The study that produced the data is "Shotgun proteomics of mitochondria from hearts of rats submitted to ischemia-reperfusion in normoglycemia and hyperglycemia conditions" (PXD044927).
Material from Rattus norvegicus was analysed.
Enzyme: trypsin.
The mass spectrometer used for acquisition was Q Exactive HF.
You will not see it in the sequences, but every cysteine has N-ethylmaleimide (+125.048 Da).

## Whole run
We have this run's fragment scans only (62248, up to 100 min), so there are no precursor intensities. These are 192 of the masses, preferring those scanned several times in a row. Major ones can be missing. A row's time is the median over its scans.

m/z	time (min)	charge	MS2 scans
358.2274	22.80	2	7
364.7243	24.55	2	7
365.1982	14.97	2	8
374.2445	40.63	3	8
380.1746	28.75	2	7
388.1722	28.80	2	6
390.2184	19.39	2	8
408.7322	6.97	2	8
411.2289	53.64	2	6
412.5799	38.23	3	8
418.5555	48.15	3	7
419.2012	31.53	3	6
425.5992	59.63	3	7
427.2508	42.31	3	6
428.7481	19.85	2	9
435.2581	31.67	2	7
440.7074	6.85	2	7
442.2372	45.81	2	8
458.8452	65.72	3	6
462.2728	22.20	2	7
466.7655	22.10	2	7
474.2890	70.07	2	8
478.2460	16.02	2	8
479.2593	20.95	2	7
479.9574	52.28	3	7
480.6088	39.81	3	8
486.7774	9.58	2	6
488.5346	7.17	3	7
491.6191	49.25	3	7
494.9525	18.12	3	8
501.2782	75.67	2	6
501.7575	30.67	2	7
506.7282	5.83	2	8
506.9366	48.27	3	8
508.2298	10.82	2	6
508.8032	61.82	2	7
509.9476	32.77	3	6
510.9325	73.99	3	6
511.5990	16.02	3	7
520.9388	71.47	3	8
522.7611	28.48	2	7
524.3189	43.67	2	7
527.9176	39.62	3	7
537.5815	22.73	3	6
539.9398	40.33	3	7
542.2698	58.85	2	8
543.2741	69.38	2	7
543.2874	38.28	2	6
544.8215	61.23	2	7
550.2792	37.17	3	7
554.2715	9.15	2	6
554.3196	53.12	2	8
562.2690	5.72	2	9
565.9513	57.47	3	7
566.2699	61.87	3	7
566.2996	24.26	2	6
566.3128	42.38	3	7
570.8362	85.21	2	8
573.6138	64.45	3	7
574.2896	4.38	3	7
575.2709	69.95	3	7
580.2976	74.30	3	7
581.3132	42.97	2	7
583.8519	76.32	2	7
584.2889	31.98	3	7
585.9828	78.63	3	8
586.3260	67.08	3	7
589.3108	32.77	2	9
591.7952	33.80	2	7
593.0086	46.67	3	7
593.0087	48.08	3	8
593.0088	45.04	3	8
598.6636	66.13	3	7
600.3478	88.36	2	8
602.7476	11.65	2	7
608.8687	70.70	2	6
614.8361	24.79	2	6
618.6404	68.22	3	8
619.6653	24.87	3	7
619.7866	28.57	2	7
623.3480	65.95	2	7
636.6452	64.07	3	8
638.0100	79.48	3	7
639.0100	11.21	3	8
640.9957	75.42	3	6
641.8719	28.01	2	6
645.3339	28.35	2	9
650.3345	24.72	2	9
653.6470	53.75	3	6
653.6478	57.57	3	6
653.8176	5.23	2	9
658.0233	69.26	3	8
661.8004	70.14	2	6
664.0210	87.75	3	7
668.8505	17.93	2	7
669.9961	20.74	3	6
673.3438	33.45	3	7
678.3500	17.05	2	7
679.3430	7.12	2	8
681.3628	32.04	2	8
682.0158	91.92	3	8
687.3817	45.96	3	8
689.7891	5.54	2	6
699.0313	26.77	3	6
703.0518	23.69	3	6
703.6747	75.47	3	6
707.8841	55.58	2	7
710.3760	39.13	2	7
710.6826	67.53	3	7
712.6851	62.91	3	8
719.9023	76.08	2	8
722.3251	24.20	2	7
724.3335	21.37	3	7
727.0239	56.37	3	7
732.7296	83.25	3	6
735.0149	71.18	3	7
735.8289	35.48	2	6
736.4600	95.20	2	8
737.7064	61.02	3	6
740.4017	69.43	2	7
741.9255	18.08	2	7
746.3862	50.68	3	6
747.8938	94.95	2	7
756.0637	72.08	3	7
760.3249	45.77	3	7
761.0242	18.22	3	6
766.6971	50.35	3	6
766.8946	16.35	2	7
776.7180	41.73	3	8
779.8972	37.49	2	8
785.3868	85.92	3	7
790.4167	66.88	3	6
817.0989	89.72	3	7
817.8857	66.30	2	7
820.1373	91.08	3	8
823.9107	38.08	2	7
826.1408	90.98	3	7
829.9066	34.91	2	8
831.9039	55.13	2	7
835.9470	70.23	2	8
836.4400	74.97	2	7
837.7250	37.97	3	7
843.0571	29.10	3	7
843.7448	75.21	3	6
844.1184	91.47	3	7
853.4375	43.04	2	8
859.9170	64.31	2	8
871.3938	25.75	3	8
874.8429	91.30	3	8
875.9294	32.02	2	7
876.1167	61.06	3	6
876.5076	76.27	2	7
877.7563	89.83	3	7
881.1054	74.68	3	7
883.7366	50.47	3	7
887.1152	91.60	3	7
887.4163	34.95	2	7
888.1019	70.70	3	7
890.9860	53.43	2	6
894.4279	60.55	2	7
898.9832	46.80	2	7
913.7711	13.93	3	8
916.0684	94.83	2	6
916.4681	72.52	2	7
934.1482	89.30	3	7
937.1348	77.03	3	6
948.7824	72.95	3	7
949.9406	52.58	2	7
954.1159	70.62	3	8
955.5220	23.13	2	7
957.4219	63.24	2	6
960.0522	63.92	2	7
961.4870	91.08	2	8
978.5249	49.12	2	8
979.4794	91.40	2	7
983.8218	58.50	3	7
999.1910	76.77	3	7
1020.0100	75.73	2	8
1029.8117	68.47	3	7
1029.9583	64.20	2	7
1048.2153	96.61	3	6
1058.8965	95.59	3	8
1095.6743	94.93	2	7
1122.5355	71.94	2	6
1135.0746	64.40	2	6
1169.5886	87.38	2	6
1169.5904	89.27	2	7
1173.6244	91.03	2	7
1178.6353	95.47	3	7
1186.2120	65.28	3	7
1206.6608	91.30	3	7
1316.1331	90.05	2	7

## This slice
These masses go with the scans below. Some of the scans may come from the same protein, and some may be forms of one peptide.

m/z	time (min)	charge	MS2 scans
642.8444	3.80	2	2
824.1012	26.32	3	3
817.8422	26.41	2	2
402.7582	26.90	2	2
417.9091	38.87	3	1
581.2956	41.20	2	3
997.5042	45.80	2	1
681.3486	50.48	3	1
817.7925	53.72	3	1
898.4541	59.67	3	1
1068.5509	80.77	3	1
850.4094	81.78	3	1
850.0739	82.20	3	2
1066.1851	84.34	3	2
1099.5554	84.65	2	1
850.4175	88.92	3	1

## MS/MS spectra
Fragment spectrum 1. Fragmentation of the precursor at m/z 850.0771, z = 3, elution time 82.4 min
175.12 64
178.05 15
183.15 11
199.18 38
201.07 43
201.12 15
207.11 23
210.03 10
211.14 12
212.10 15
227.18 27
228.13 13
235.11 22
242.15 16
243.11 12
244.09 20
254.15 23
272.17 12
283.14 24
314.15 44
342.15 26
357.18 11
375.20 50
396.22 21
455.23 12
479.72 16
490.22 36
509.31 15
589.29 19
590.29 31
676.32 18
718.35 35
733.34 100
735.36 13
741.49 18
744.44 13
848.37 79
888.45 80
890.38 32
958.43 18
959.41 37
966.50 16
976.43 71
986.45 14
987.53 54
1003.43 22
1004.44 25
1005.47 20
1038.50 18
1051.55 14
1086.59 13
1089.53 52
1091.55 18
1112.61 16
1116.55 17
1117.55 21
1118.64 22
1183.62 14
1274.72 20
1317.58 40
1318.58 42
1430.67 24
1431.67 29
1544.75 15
Peak identities: 175.12: y1+ +R, 590.29: y5+, 718.35: y6+ +Q, 888.45: y8+ +GI, 987.53: y9+ +V, 1086.59: y10+ +V, 227.18: b2+ +LL, 199.18: a2+
Assignment: LLGDASVSFTENCVVGIQANTER
Certainty: 90%
Not ruled out: none in contention

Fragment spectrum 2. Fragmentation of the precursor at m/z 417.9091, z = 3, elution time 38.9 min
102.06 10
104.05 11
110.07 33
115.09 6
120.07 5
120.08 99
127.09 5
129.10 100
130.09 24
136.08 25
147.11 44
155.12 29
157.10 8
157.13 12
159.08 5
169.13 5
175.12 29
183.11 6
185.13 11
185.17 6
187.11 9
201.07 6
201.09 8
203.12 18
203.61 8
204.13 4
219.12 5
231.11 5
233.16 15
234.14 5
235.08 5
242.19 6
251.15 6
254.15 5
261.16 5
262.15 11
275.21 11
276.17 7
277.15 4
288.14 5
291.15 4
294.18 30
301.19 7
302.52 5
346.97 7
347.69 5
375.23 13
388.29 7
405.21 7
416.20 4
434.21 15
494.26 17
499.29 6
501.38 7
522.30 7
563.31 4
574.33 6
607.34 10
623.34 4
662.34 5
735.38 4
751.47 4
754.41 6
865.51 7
Peak identities: 147.11: y1+ +K, 275.21: y2+ +K, 388.29: y3+ +L, 501.38: y4+ +I, 751.47: y6+ +SY, 865.51: y7+ +N, 231.11: b2+ +VM, 288.14: b3+ +G, 129.10: y1-H2O+, 130.09: y1-NH3+, 203.12: a2+, 104.05: immonium M, 136.08: immonium Y
Assignment: VMGVNSYILKK
Certainty: 99%
Not ruled out: none in contention

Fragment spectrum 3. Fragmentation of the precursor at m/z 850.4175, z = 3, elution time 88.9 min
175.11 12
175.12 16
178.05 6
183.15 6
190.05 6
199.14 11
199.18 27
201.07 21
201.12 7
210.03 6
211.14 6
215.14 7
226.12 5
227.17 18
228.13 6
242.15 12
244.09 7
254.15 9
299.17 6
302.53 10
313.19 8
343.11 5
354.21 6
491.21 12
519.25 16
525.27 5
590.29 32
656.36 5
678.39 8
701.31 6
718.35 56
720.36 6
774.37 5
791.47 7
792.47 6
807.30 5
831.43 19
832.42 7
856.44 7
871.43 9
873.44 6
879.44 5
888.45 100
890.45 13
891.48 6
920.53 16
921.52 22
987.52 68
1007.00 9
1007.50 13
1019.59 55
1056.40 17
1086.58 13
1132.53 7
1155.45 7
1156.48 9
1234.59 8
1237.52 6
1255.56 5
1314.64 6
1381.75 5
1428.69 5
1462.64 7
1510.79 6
Peak identities: 519.25: y4+, 590.29: y5+ +A, 718.35: y6+ +Q, 831.43: y7+ +I, 888.45: y8+ +G, 987.52: y9+ +V, 1314.64: y11+ +CV, 1428.69: y12+ +N, 227.17: b2+ +LL, 656.36: b7+, 1234.59: b12+, 1462.64: b13+ +C, 701.31: y6-NH3+, 199.18: a2+, 199.14: internal VV, 242.15: internal IQ, 244.09: internal EN, 299.17: internal GIQ, 313.19: internal IQA, 343.11: internal NC
Assignment: LLGDASVSFTENCVVGIQANTER selected as M+1
Certainty: 99%
Not ruled out: none in contention

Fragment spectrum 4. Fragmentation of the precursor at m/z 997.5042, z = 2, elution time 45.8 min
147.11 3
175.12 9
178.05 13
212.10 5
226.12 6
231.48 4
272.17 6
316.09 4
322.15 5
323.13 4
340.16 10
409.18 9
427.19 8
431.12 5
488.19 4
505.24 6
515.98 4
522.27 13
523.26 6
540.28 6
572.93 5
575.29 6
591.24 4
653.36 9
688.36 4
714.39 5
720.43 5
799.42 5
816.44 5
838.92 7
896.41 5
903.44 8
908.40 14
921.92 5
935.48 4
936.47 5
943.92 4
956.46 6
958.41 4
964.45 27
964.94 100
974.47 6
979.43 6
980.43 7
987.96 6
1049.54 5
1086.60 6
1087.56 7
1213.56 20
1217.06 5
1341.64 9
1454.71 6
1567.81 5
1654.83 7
Peak identities: 908.40: y8+, 979.43: y9+ +A, 1213.56: y11+ +PH, 1341.64: y12+ +K, 1454.71: y13+ +L, 1567.81: y14+ +I, 1654.83: y15+ +S, 212.10: b2+ +NP, 340.16: b3+ +Q, 427.19: b4+ +S, 540.28: b5+ +I, 653.36: b6+ +L, 1086.60: b10+, 838.92: b15++, 903.44: b16++ +E, 322.15: b3-H2O+, 323.13: b3-NH3+, 409.18: b4-H2O+, 522.27: b5-H2O+, 523.26: b5-NH3+, 591.24: internal PTYND, 980.43: y9+ M+1
Assignment: NPQSILKPHAPTYNDEGL
Certainty: 99%
Not ruled out: none in contention

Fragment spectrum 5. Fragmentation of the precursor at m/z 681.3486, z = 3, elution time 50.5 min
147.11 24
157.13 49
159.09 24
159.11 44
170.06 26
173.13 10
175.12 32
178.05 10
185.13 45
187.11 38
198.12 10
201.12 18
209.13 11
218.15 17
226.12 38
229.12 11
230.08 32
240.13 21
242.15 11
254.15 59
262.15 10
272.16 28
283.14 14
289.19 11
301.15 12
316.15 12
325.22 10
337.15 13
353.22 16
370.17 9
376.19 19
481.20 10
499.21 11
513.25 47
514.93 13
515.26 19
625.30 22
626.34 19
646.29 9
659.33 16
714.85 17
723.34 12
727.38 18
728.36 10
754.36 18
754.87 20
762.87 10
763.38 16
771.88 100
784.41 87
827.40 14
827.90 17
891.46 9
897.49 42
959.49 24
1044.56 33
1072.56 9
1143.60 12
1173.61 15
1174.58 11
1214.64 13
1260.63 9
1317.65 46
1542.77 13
Peak identities: 175.12: y1+ +R, 262.15: y2+ +S, 376.19: y3+ +N, 513.25: y4+ +H, 626.34: y5+ +I, 727.38: y6+ +T, 784.41: y7+ +G, 897.49: y8+ +L, 1044.56: y9+ +F, 1173.61: y10+ +E, 1260.63: y11+ +S, 1317.65: y12+ +G, 659.33: y12++, 1542.77: y14+ +PQ, 771.88: y14++, 185.13: b2+ +LA, 272.16: b3+ +S, 714.85: y13-NH3++, 762.87: y14-H2O++, 763.38: y14-NH3++, 827.40: y15-H2O++, 827.90: y15-NH3++, 254.15: b3-H2O+, 353.22: b4-H2O+, 157.13: a2+, 159.11: internal SV-CO, 187.11: internal SV, 198.12: internal PQ-CO, 201.12: internal VE-CO, 226.12: internal PQ, 229.12: internal VE, 283.14: internal PQG, 316.15: internal SVE, 370.17: internal PQGS, 499.21: internal PQGSE, 646.29: internal PQGSEF
Assignment: LASVEPQGSEFLGTIHNSR
Certainty: 99%
Not ruled out: none in contention

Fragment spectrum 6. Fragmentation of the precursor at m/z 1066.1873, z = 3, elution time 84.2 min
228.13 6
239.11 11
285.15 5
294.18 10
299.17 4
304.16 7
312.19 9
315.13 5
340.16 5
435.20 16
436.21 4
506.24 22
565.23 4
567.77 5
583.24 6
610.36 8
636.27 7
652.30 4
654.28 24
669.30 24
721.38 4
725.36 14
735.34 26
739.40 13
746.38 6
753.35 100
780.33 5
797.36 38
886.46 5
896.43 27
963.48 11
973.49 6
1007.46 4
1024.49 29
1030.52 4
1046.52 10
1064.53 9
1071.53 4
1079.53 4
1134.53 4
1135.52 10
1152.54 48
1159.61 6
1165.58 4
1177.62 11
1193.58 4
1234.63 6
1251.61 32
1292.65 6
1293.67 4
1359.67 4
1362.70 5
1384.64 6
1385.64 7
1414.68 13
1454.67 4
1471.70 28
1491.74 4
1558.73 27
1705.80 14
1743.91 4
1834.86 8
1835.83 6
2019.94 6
Peak identities: 304.16: y2+ +ER, 435.20: y3+ +M, 506.24: y4+ +A, 669.30: y5+ +Y, 797.36: y6+ +Q, 896.43: y7+ +V, 1024.49: y8+ +Q, 1152.54: y9+ +Q, 1251.61: y10+ +V, 1414.68: y11+ +Y, 1471.70: y12+ +G, 1558.73: y13+ +S, 1705.80: y14+ +F, 239.11: b2+ +TH, 340.16: b3+ +T, 583.24: b5+ +QD, 654.28: b6+ +A, 753.35: b7+ +V, 963.48: b9+ +PL, 1064.53: b10+ +T, 1177.62: b11+ +L, 1234.63: b12+ +G, 1362.70: b13+ +Q, 1491.74: b14+ +E, 746.38: b14++, 780.33: y6-NH3+, 1007.46: y8-NH3+, 1134.53: y9-H2O+, 1135.52: y9-NH3+, 567.77: y9-H2O++, 1454.67: y12-NH3+, 565.23: b5-H2O+, 636.27: b6-H2O+, 735.34: b7-H2O+, 1046.52: b10-H2O+, 1159.61: b11-H2O+, 725.36: a7+, 228.13: internal VQ, 294.18: internal PLT-H2O, 299.17: internal LGQ, 312.19: internal PLT, 315.13: internal QDA, 610.36: internal PLTLGQ
Assignment: THTQDAVPLTLGQEFSGYVQQVQYAMER
Certainty: 99%
Not ruled out: none in contention

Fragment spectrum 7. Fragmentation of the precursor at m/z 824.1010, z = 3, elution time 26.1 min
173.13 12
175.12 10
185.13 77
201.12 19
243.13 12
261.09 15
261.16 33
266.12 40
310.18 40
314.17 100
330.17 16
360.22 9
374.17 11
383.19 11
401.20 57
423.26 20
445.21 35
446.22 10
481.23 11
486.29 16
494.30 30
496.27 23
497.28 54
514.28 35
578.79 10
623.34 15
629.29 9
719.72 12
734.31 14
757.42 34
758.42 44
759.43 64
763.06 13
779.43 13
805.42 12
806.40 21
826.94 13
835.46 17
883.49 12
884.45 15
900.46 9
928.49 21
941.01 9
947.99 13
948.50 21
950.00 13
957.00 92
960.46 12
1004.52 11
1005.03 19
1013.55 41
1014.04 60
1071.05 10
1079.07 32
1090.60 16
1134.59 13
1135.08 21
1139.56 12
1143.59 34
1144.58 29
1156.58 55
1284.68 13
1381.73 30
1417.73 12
Peak identities: 261.16: y2+ +NK, 360.22: y3+ +V, 497.28: y4+ +H, 960.46: y8+, 1156.58: y10+ +PV, 578.79: y10++, 1284.68: y11+ +K, 835.46: y15++, 928.49: y17++ +GE, 957.00: y18++ +G, 1013.55: y19++ +L, 1079.07: y20++ +M, 719.72: y20+++, 1143.59: y21++ +E, 185.13: b2+ +AI, 314.17: b3+ +E, 445.21: b4+ +M, 1139.56: y10-NH3+, 826.94: y15-NH3++, 947.99: y18-H2O++, 948.50: y18-NH3++, 1005.03: y19-NH3++, 1134.59: y21-H2O++, 1135.08: y21-NH3++, 243.13: internal IE, 261.09: internal EM, 374.17: internal IEM, 1014.04: y19++ M+1
Assignment: AIEMLGGELGSKKPVHPNDHVNK
Certainty: 99%
Not ruled out: none in contention

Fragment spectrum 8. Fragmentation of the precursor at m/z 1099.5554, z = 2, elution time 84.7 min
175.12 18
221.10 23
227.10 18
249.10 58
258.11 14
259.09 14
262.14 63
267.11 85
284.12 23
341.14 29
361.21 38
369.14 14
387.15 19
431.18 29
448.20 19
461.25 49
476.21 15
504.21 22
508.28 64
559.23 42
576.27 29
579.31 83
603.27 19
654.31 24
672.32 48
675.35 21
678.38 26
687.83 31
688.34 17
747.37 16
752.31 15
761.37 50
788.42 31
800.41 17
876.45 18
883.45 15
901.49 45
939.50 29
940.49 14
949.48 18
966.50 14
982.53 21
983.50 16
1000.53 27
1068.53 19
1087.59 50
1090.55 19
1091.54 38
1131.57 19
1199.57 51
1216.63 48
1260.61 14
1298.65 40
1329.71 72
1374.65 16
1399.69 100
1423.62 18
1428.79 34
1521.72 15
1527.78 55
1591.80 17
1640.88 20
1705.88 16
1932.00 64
Peak identities: 175.12: y1+ +R, 461.25: y5+, 576.27: y6+ +D, 675.35: y7+ +V, 788.42: y8+ +L, 1087.59: y10+ +WL, 1216.63: y11+ +E, 1329.71: y12+ +L, 1428.79: y13+ +V, 1705.88: y15+ +NY, 1932.00: y17+ +PE, 966.50: y17++, 267.11: b2+ +EH, 249.10: b2-H2O+, 752.31: b6-H2O+, 1090.55: prec-H2O++, 341.14: internal PEN, 504.21: internal PENY, 603.27: internal PENYV
Assignment: EHPENYVLEWLLVDASGAR
Certainty: 90%
Not ruled out: none in contention

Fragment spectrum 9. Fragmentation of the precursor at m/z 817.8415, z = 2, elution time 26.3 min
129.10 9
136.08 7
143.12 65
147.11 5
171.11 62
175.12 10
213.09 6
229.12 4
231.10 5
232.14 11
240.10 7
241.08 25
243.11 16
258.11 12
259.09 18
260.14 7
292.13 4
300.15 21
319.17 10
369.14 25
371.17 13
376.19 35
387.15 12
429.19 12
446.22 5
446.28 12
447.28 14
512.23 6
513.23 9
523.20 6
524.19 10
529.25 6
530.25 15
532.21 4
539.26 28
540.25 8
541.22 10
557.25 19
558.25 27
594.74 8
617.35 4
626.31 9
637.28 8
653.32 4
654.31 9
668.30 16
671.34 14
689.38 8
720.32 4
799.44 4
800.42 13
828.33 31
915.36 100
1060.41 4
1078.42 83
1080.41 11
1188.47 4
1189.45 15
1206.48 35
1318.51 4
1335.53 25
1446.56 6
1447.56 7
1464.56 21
Peak identities: no assignments
Assignment: unassigned

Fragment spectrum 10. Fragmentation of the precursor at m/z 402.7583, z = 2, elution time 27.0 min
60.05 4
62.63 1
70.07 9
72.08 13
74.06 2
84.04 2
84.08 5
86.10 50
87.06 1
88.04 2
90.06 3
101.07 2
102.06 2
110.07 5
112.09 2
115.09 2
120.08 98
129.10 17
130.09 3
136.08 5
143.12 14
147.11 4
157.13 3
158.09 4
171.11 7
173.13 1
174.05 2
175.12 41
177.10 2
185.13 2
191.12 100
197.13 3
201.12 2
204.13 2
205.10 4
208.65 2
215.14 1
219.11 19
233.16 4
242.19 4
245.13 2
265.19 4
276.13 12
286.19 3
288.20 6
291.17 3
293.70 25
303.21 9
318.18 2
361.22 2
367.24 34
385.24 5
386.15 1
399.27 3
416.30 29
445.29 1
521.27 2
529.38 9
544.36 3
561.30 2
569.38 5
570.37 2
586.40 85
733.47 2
Peak identities: 175.12: y1+ +R, 303.21: y2+ +K, 416.30: y3+ +L, 529.38: y4+ +I, 265.19: y4++, 586.40: y5+ +G, 293.70: y5++, 733.47: y6+ +F, 367.24: y6++, 219.11: b2+ +AF, 276.13: b3+ +G, 158.09: y1-NH3+, 286.19: y2-NH3+, 399.27: y3-NH3+, 569.38: y5-NH3+, 191.12: a2+, 143.12: internal GI-CO, 171.11: internal GI, 177.10: internal FG-CO, 205.10: internal FG, 242.19: internal LK, 318.18: internal FGI, 84.08: immonium K-NH3, 86.10: immonium L/I, 112.09: immonium R-NH3, 120.08: immonium F
Assignment: AFGILKR
Certainty: 99%
Not ruled out: none in contention

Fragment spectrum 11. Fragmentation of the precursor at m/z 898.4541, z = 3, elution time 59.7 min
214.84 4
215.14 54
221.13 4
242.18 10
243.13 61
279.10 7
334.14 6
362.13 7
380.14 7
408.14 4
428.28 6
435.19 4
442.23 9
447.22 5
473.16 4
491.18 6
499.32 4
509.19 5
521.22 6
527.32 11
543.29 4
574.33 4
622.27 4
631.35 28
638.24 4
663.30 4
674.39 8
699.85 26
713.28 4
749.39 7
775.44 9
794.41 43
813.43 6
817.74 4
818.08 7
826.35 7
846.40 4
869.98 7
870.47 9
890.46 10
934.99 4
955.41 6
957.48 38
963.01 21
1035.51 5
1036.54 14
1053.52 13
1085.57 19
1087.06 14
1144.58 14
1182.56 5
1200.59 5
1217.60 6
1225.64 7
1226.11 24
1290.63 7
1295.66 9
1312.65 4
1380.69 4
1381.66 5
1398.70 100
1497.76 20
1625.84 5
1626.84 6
Peak identities: 574.33: y5+, 631.35: y6+ +G, 794.41: y7+ +Y, 957.48: y8+ +Y, 1085.57: y9+ +K, 543.29: y9++, 1200.59: y10+ +D, 1398.70: y12+ +PT, 699.85: y12++, 1497.76: y13+ +V, 749.39: y13++, 1625.84: y14+ +K, 813.43: y14++, 869.98: y15++ +L, 963.01: y17++ +GE, 1036.54: y18++ +F, 1087.06: y19++ +T, 1144.58: y20++ +D, 1226.11: y21++ +Y, 1290.63: y22++ +E, 243.13: b2+ +IE, 521.22: b4+ +YD, 622.27: b5+ +T, 826.35: b7+ +FG, 955.41: b8+ +E, 1380.69: y12-H2O+, 1381.66: y12-NH3+, 1217.60: y21-NH3++, 215.14: a2+, 242.18: internal LK, 279.10: internal YD, 334.14: internal FGE, 362.13: internal YDT-H2O, 380.14: internal YDT, 408.14: internal EYD, 435.19: internal TFGE, 442.23: internal PTDK, 447.22: internal FGEL, 1626.84: y14+ M+1
Assignment: IEYDTFGELKVPTDKYYGAQTVR
Certainty: 99%
Not ruled out: none in contention

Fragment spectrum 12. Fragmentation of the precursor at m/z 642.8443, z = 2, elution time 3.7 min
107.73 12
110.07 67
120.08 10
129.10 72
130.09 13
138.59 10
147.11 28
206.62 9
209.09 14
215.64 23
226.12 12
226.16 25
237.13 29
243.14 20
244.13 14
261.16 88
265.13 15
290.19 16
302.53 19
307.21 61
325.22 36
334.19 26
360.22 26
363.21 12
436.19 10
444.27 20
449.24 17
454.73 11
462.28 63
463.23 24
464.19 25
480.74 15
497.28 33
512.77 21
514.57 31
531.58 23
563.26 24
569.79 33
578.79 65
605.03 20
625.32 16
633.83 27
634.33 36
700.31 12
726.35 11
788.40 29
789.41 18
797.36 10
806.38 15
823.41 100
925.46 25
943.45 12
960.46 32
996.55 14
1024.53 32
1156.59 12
Relative to scan 7, the neutral mass is about 1185.61 Da lighter. Shared peaks include that scan's y2+, y3+, y4+, y8+, y10+ and y10++.
Peak identities: 147.11: y1+ +K, 261.16: y2+ +N, 360.22: y3+ +V, 497.28: y4+ +H, 726.35: y6+ +ND, 823.41: y7+ +P, 960.46: y8+ +H, 480.74: y8++, 1156.59: y10+ +PV, 578.79: y10++, 226.16: b2+ +KP, 325.22: b3+ +V, 462.28: b4+ +H, 788.40: b7+ +PND, 925.46: b8+ +H, 463.23: b8++, 1024.53: b9+ +V, 512.77: b9++, 569.79: b10++ +N, 129.10: y1-H2O+, 130.09: y1-NH3+, 243.14: y2-H2O+, 244.13: y2-NH3+, 806.38: y7-NH3+, 943.45: y8-NH3+, 307.21: b3-H2O+, 444.27: b4-H2O+, 454.73: b8-NH3++, 633.83: prec-H2O++, 634.33: prec-NH3++, 237.13: internal VH, 334.19: internal PVH, 464.19: internal HPND, 563.26: internal PNDHV, 110.07: immonium H
Assignment: KPVHPNDHVNK
Certainty: 99%
Not ruled out: none in contention

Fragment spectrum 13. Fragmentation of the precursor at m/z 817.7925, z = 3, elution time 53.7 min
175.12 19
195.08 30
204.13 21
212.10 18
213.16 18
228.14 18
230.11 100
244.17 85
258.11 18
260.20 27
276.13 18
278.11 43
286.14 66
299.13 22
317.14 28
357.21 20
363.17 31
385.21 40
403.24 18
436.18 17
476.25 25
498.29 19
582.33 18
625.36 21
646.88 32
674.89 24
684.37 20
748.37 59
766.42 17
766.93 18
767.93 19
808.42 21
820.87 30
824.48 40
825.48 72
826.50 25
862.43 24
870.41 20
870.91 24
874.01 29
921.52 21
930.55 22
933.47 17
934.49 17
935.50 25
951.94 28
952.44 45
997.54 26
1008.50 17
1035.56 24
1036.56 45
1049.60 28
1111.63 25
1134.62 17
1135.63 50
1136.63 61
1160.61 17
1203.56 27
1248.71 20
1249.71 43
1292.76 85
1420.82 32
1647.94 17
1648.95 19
Peak identities: 244.17: y2+ +PK, 825.48: y7+, 1292.76: y11+, 646.88: y11++, 1420.82: y13+ +GA, 1647.94: y15+ +VQ, 824.48: y15++, 874.01: y16++ +V, 930.55: y17++ +L, 1111.63: y20++ +SFQ, 230.11: b2+ +TQ, 317.14: b3+ +S, 766.42: y14-NH3++, 212.10: b2-H2O+, 299.13: b3-H2O+, 363.17: internal QSF, 476.25: internal SFQL, 766.93: y14-NH3++ M+1, 1648.95: y15+ M+1
Assignment: TQSFQLVVQGAPELKPNEIKPK
Certainty: 90%
Not ruled out: none in contention

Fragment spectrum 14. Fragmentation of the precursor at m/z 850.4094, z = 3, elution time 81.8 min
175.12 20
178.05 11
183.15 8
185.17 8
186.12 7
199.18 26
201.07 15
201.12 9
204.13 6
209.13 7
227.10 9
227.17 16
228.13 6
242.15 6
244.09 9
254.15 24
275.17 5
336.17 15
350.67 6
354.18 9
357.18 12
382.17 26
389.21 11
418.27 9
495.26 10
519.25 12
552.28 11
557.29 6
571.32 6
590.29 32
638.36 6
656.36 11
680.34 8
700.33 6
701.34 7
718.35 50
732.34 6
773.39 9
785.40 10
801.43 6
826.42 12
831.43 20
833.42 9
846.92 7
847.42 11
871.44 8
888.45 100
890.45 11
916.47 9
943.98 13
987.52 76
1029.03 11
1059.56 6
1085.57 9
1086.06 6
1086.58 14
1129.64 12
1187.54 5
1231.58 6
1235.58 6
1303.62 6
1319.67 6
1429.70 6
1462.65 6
Against scan 1, the neutral mass is about 1.00 Da heavier. Shared peaks include scan 1's b2+, y1+, y5+, y6+, y8+, y9+ and y10+.
Peak identities: 175.12: y1+ +R, 519.25: y4+ +NTE, 590.29: y5+ +A, 718.35: y6+ +Q, 831.43: y7+ +I, 888.45: y8+ +G, 987.52: y9+ +V, 1086.58: y10+ +V, 1429.70: y12+ +N[Deamidated]C, 227.17: b2+ +LL, 557.29: b6+, 656.36: b7+ +V, 890.45: b9+ +SF, 1235.58: b12+ +TEN[Deamidated], 700.33: y6-H2O+, 350.67: y6-H2O++, 871.44: y8-NH3+, 638.36: b7-H2O+, 199.18: a2+, 242.15: internal IQ, 244.09: internal GDA, 357.18: internal LGDA
Assignment: LLGDASVSFTEN[Deamidated]CVVGIQANTER
Certainty: 80%
Not ruled out: LLGDASVSFTENCVVGIQANTER selected as M+1 - 10%

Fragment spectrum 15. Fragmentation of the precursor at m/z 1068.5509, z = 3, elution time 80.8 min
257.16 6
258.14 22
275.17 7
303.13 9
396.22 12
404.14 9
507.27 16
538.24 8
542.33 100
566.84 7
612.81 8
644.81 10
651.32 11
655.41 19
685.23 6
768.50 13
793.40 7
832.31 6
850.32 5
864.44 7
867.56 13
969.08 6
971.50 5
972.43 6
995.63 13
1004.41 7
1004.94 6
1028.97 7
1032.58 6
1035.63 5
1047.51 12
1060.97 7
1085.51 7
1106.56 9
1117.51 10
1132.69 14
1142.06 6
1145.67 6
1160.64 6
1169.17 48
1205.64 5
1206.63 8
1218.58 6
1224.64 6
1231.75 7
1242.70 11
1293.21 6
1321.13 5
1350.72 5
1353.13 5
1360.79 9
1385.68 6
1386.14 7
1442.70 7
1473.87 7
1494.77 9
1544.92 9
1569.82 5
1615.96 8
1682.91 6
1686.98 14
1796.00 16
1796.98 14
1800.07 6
Peak identities: 275.17: y2+ +QK, 542.33: y5+ +PGL, 655.41: y6+ +L, 768.50: y7+ +L, 867.56: y8+ +V, 995.63: y9+ +Q, 1132.69: y10+ +H, 566.84: y10++, 1231.75: y11+ +V, 1360.79: y12+ +E, 1473.87: y13+ +L, 1544.92: y14+ +A, 1615.96: y15+ +A, 1686.98: y16+ +A, 1800.07: y17+ +I, 969.08: y18++ +H, 1169.17: y22++, 1242.70: y23++ +F, 1293.21: y24++ +T, 1350.72: y25++ +D, 1494.77: y28++ +SSN, 303.13: b3+ +SQS, 1218.58: b23++, 257.16: y2-H2O+, 258.14: y2-NH3+, 1160.64: y22-NH3++, 850.32: b8-NH3+, 396.22: internal PGLQ, 404.14: internal SSND, 538.24: internal PTAMH, 651.32: internal PTAMHI
Assignment: SQSSNDTFPTAMHIAAALEVHQVLLPGLQK
Certainty: 99%
Not ruled out: none in contention

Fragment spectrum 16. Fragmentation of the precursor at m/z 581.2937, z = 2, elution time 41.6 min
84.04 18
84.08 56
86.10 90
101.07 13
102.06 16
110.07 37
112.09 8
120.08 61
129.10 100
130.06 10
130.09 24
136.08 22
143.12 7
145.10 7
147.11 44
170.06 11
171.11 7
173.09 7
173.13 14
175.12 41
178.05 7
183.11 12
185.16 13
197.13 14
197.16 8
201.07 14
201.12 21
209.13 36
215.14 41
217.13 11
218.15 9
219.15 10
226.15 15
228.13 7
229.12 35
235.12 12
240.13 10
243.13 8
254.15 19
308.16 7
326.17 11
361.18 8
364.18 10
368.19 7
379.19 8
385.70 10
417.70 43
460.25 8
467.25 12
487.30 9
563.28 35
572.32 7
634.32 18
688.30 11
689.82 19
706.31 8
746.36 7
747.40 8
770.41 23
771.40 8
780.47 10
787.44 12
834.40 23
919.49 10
Peak identities: 147.11: y1+ +K, 834.40: y7+, 417.70: y7++, 229.12: b2+ +LD, 129.10: y1-H2O+, 130.09: y1-NH3+, 770.41: y7-CH4SO+, 385.70: y7-CH4SO++, 201.12: a2+, 84.04: immonium E-H2O, 84.08: immonium K-NH3, 86.10: immonium L/I, 102.06: immonium E
Assignment: LDVPM[Oxidation]ELNSK
Certainty: 90%
Not ruled out: none in contention

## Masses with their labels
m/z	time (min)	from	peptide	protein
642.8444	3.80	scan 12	KPVHPNDHVNK	Fh
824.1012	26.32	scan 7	AIEMLGGELGSKKPVHPNDHVNK	Fh
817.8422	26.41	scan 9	not assigned	-
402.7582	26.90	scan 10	AFGILKR	Fh
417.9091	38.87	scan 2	VMGVNSYILKK	Uqcc1
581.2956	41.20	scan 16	LDVPM[Oxidation]ELNSK	Bcam
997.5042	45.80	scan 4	NPQSILKPHAPTYNDEGL	Uqcc1
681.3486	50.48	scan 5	LASVEPQGSEFLGTIHNSR	Bcam
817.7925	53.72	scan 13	TQSFQLVVQGAPELKPNEIKPK	Bcam
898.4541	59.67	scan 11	IEYDTFGELKVPTDKYYGAQTVR	Fh
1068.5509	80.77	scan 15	SQSSNDTFPTAMHIAAALEVHQVLLPGLQK	Fh
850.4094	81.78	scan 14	LLGDASVSFTEN[Deamidated]CVVGIQANTER (uncertain)	Fh
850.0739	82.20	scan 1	LLGDASVSFTENCVVGIQANTER	Fh
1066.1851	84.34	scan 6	THTQDAVPLTLGQEFSGYVQQVQYAMER	Fh
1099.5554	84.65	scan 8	EHPENYVLEWLLVDASGAR	Bcam
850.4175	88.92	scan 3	LLGDASVSFTENCVVGIQANTER selected as M+1	Fh

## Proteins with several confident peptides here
- Scans 1, 3, 6, 7, 10, 11, 12, 14 and 15: 7 peptides of Fumarate hydratase, mitochondrial (Fh, P14408). These scans cover residues 49-71, 92-98, 158-210, 231-258 and 419-441 of its 507 residues.
- Scans 2 and 4: 2 peptides of RCG37273, isoform CRA_a (Uqcc1, M0RAB6). These scans cover residues 189-199 and 282-299 of its 299 residues.
- Scans 5, 8, 13 and 16: 4 peptides of Basal cell adhesion molecule (Bcam, Q9ESS6). These scans cover residues 51-69, 72-90, 186-195 and 432-453 of its 624 residues.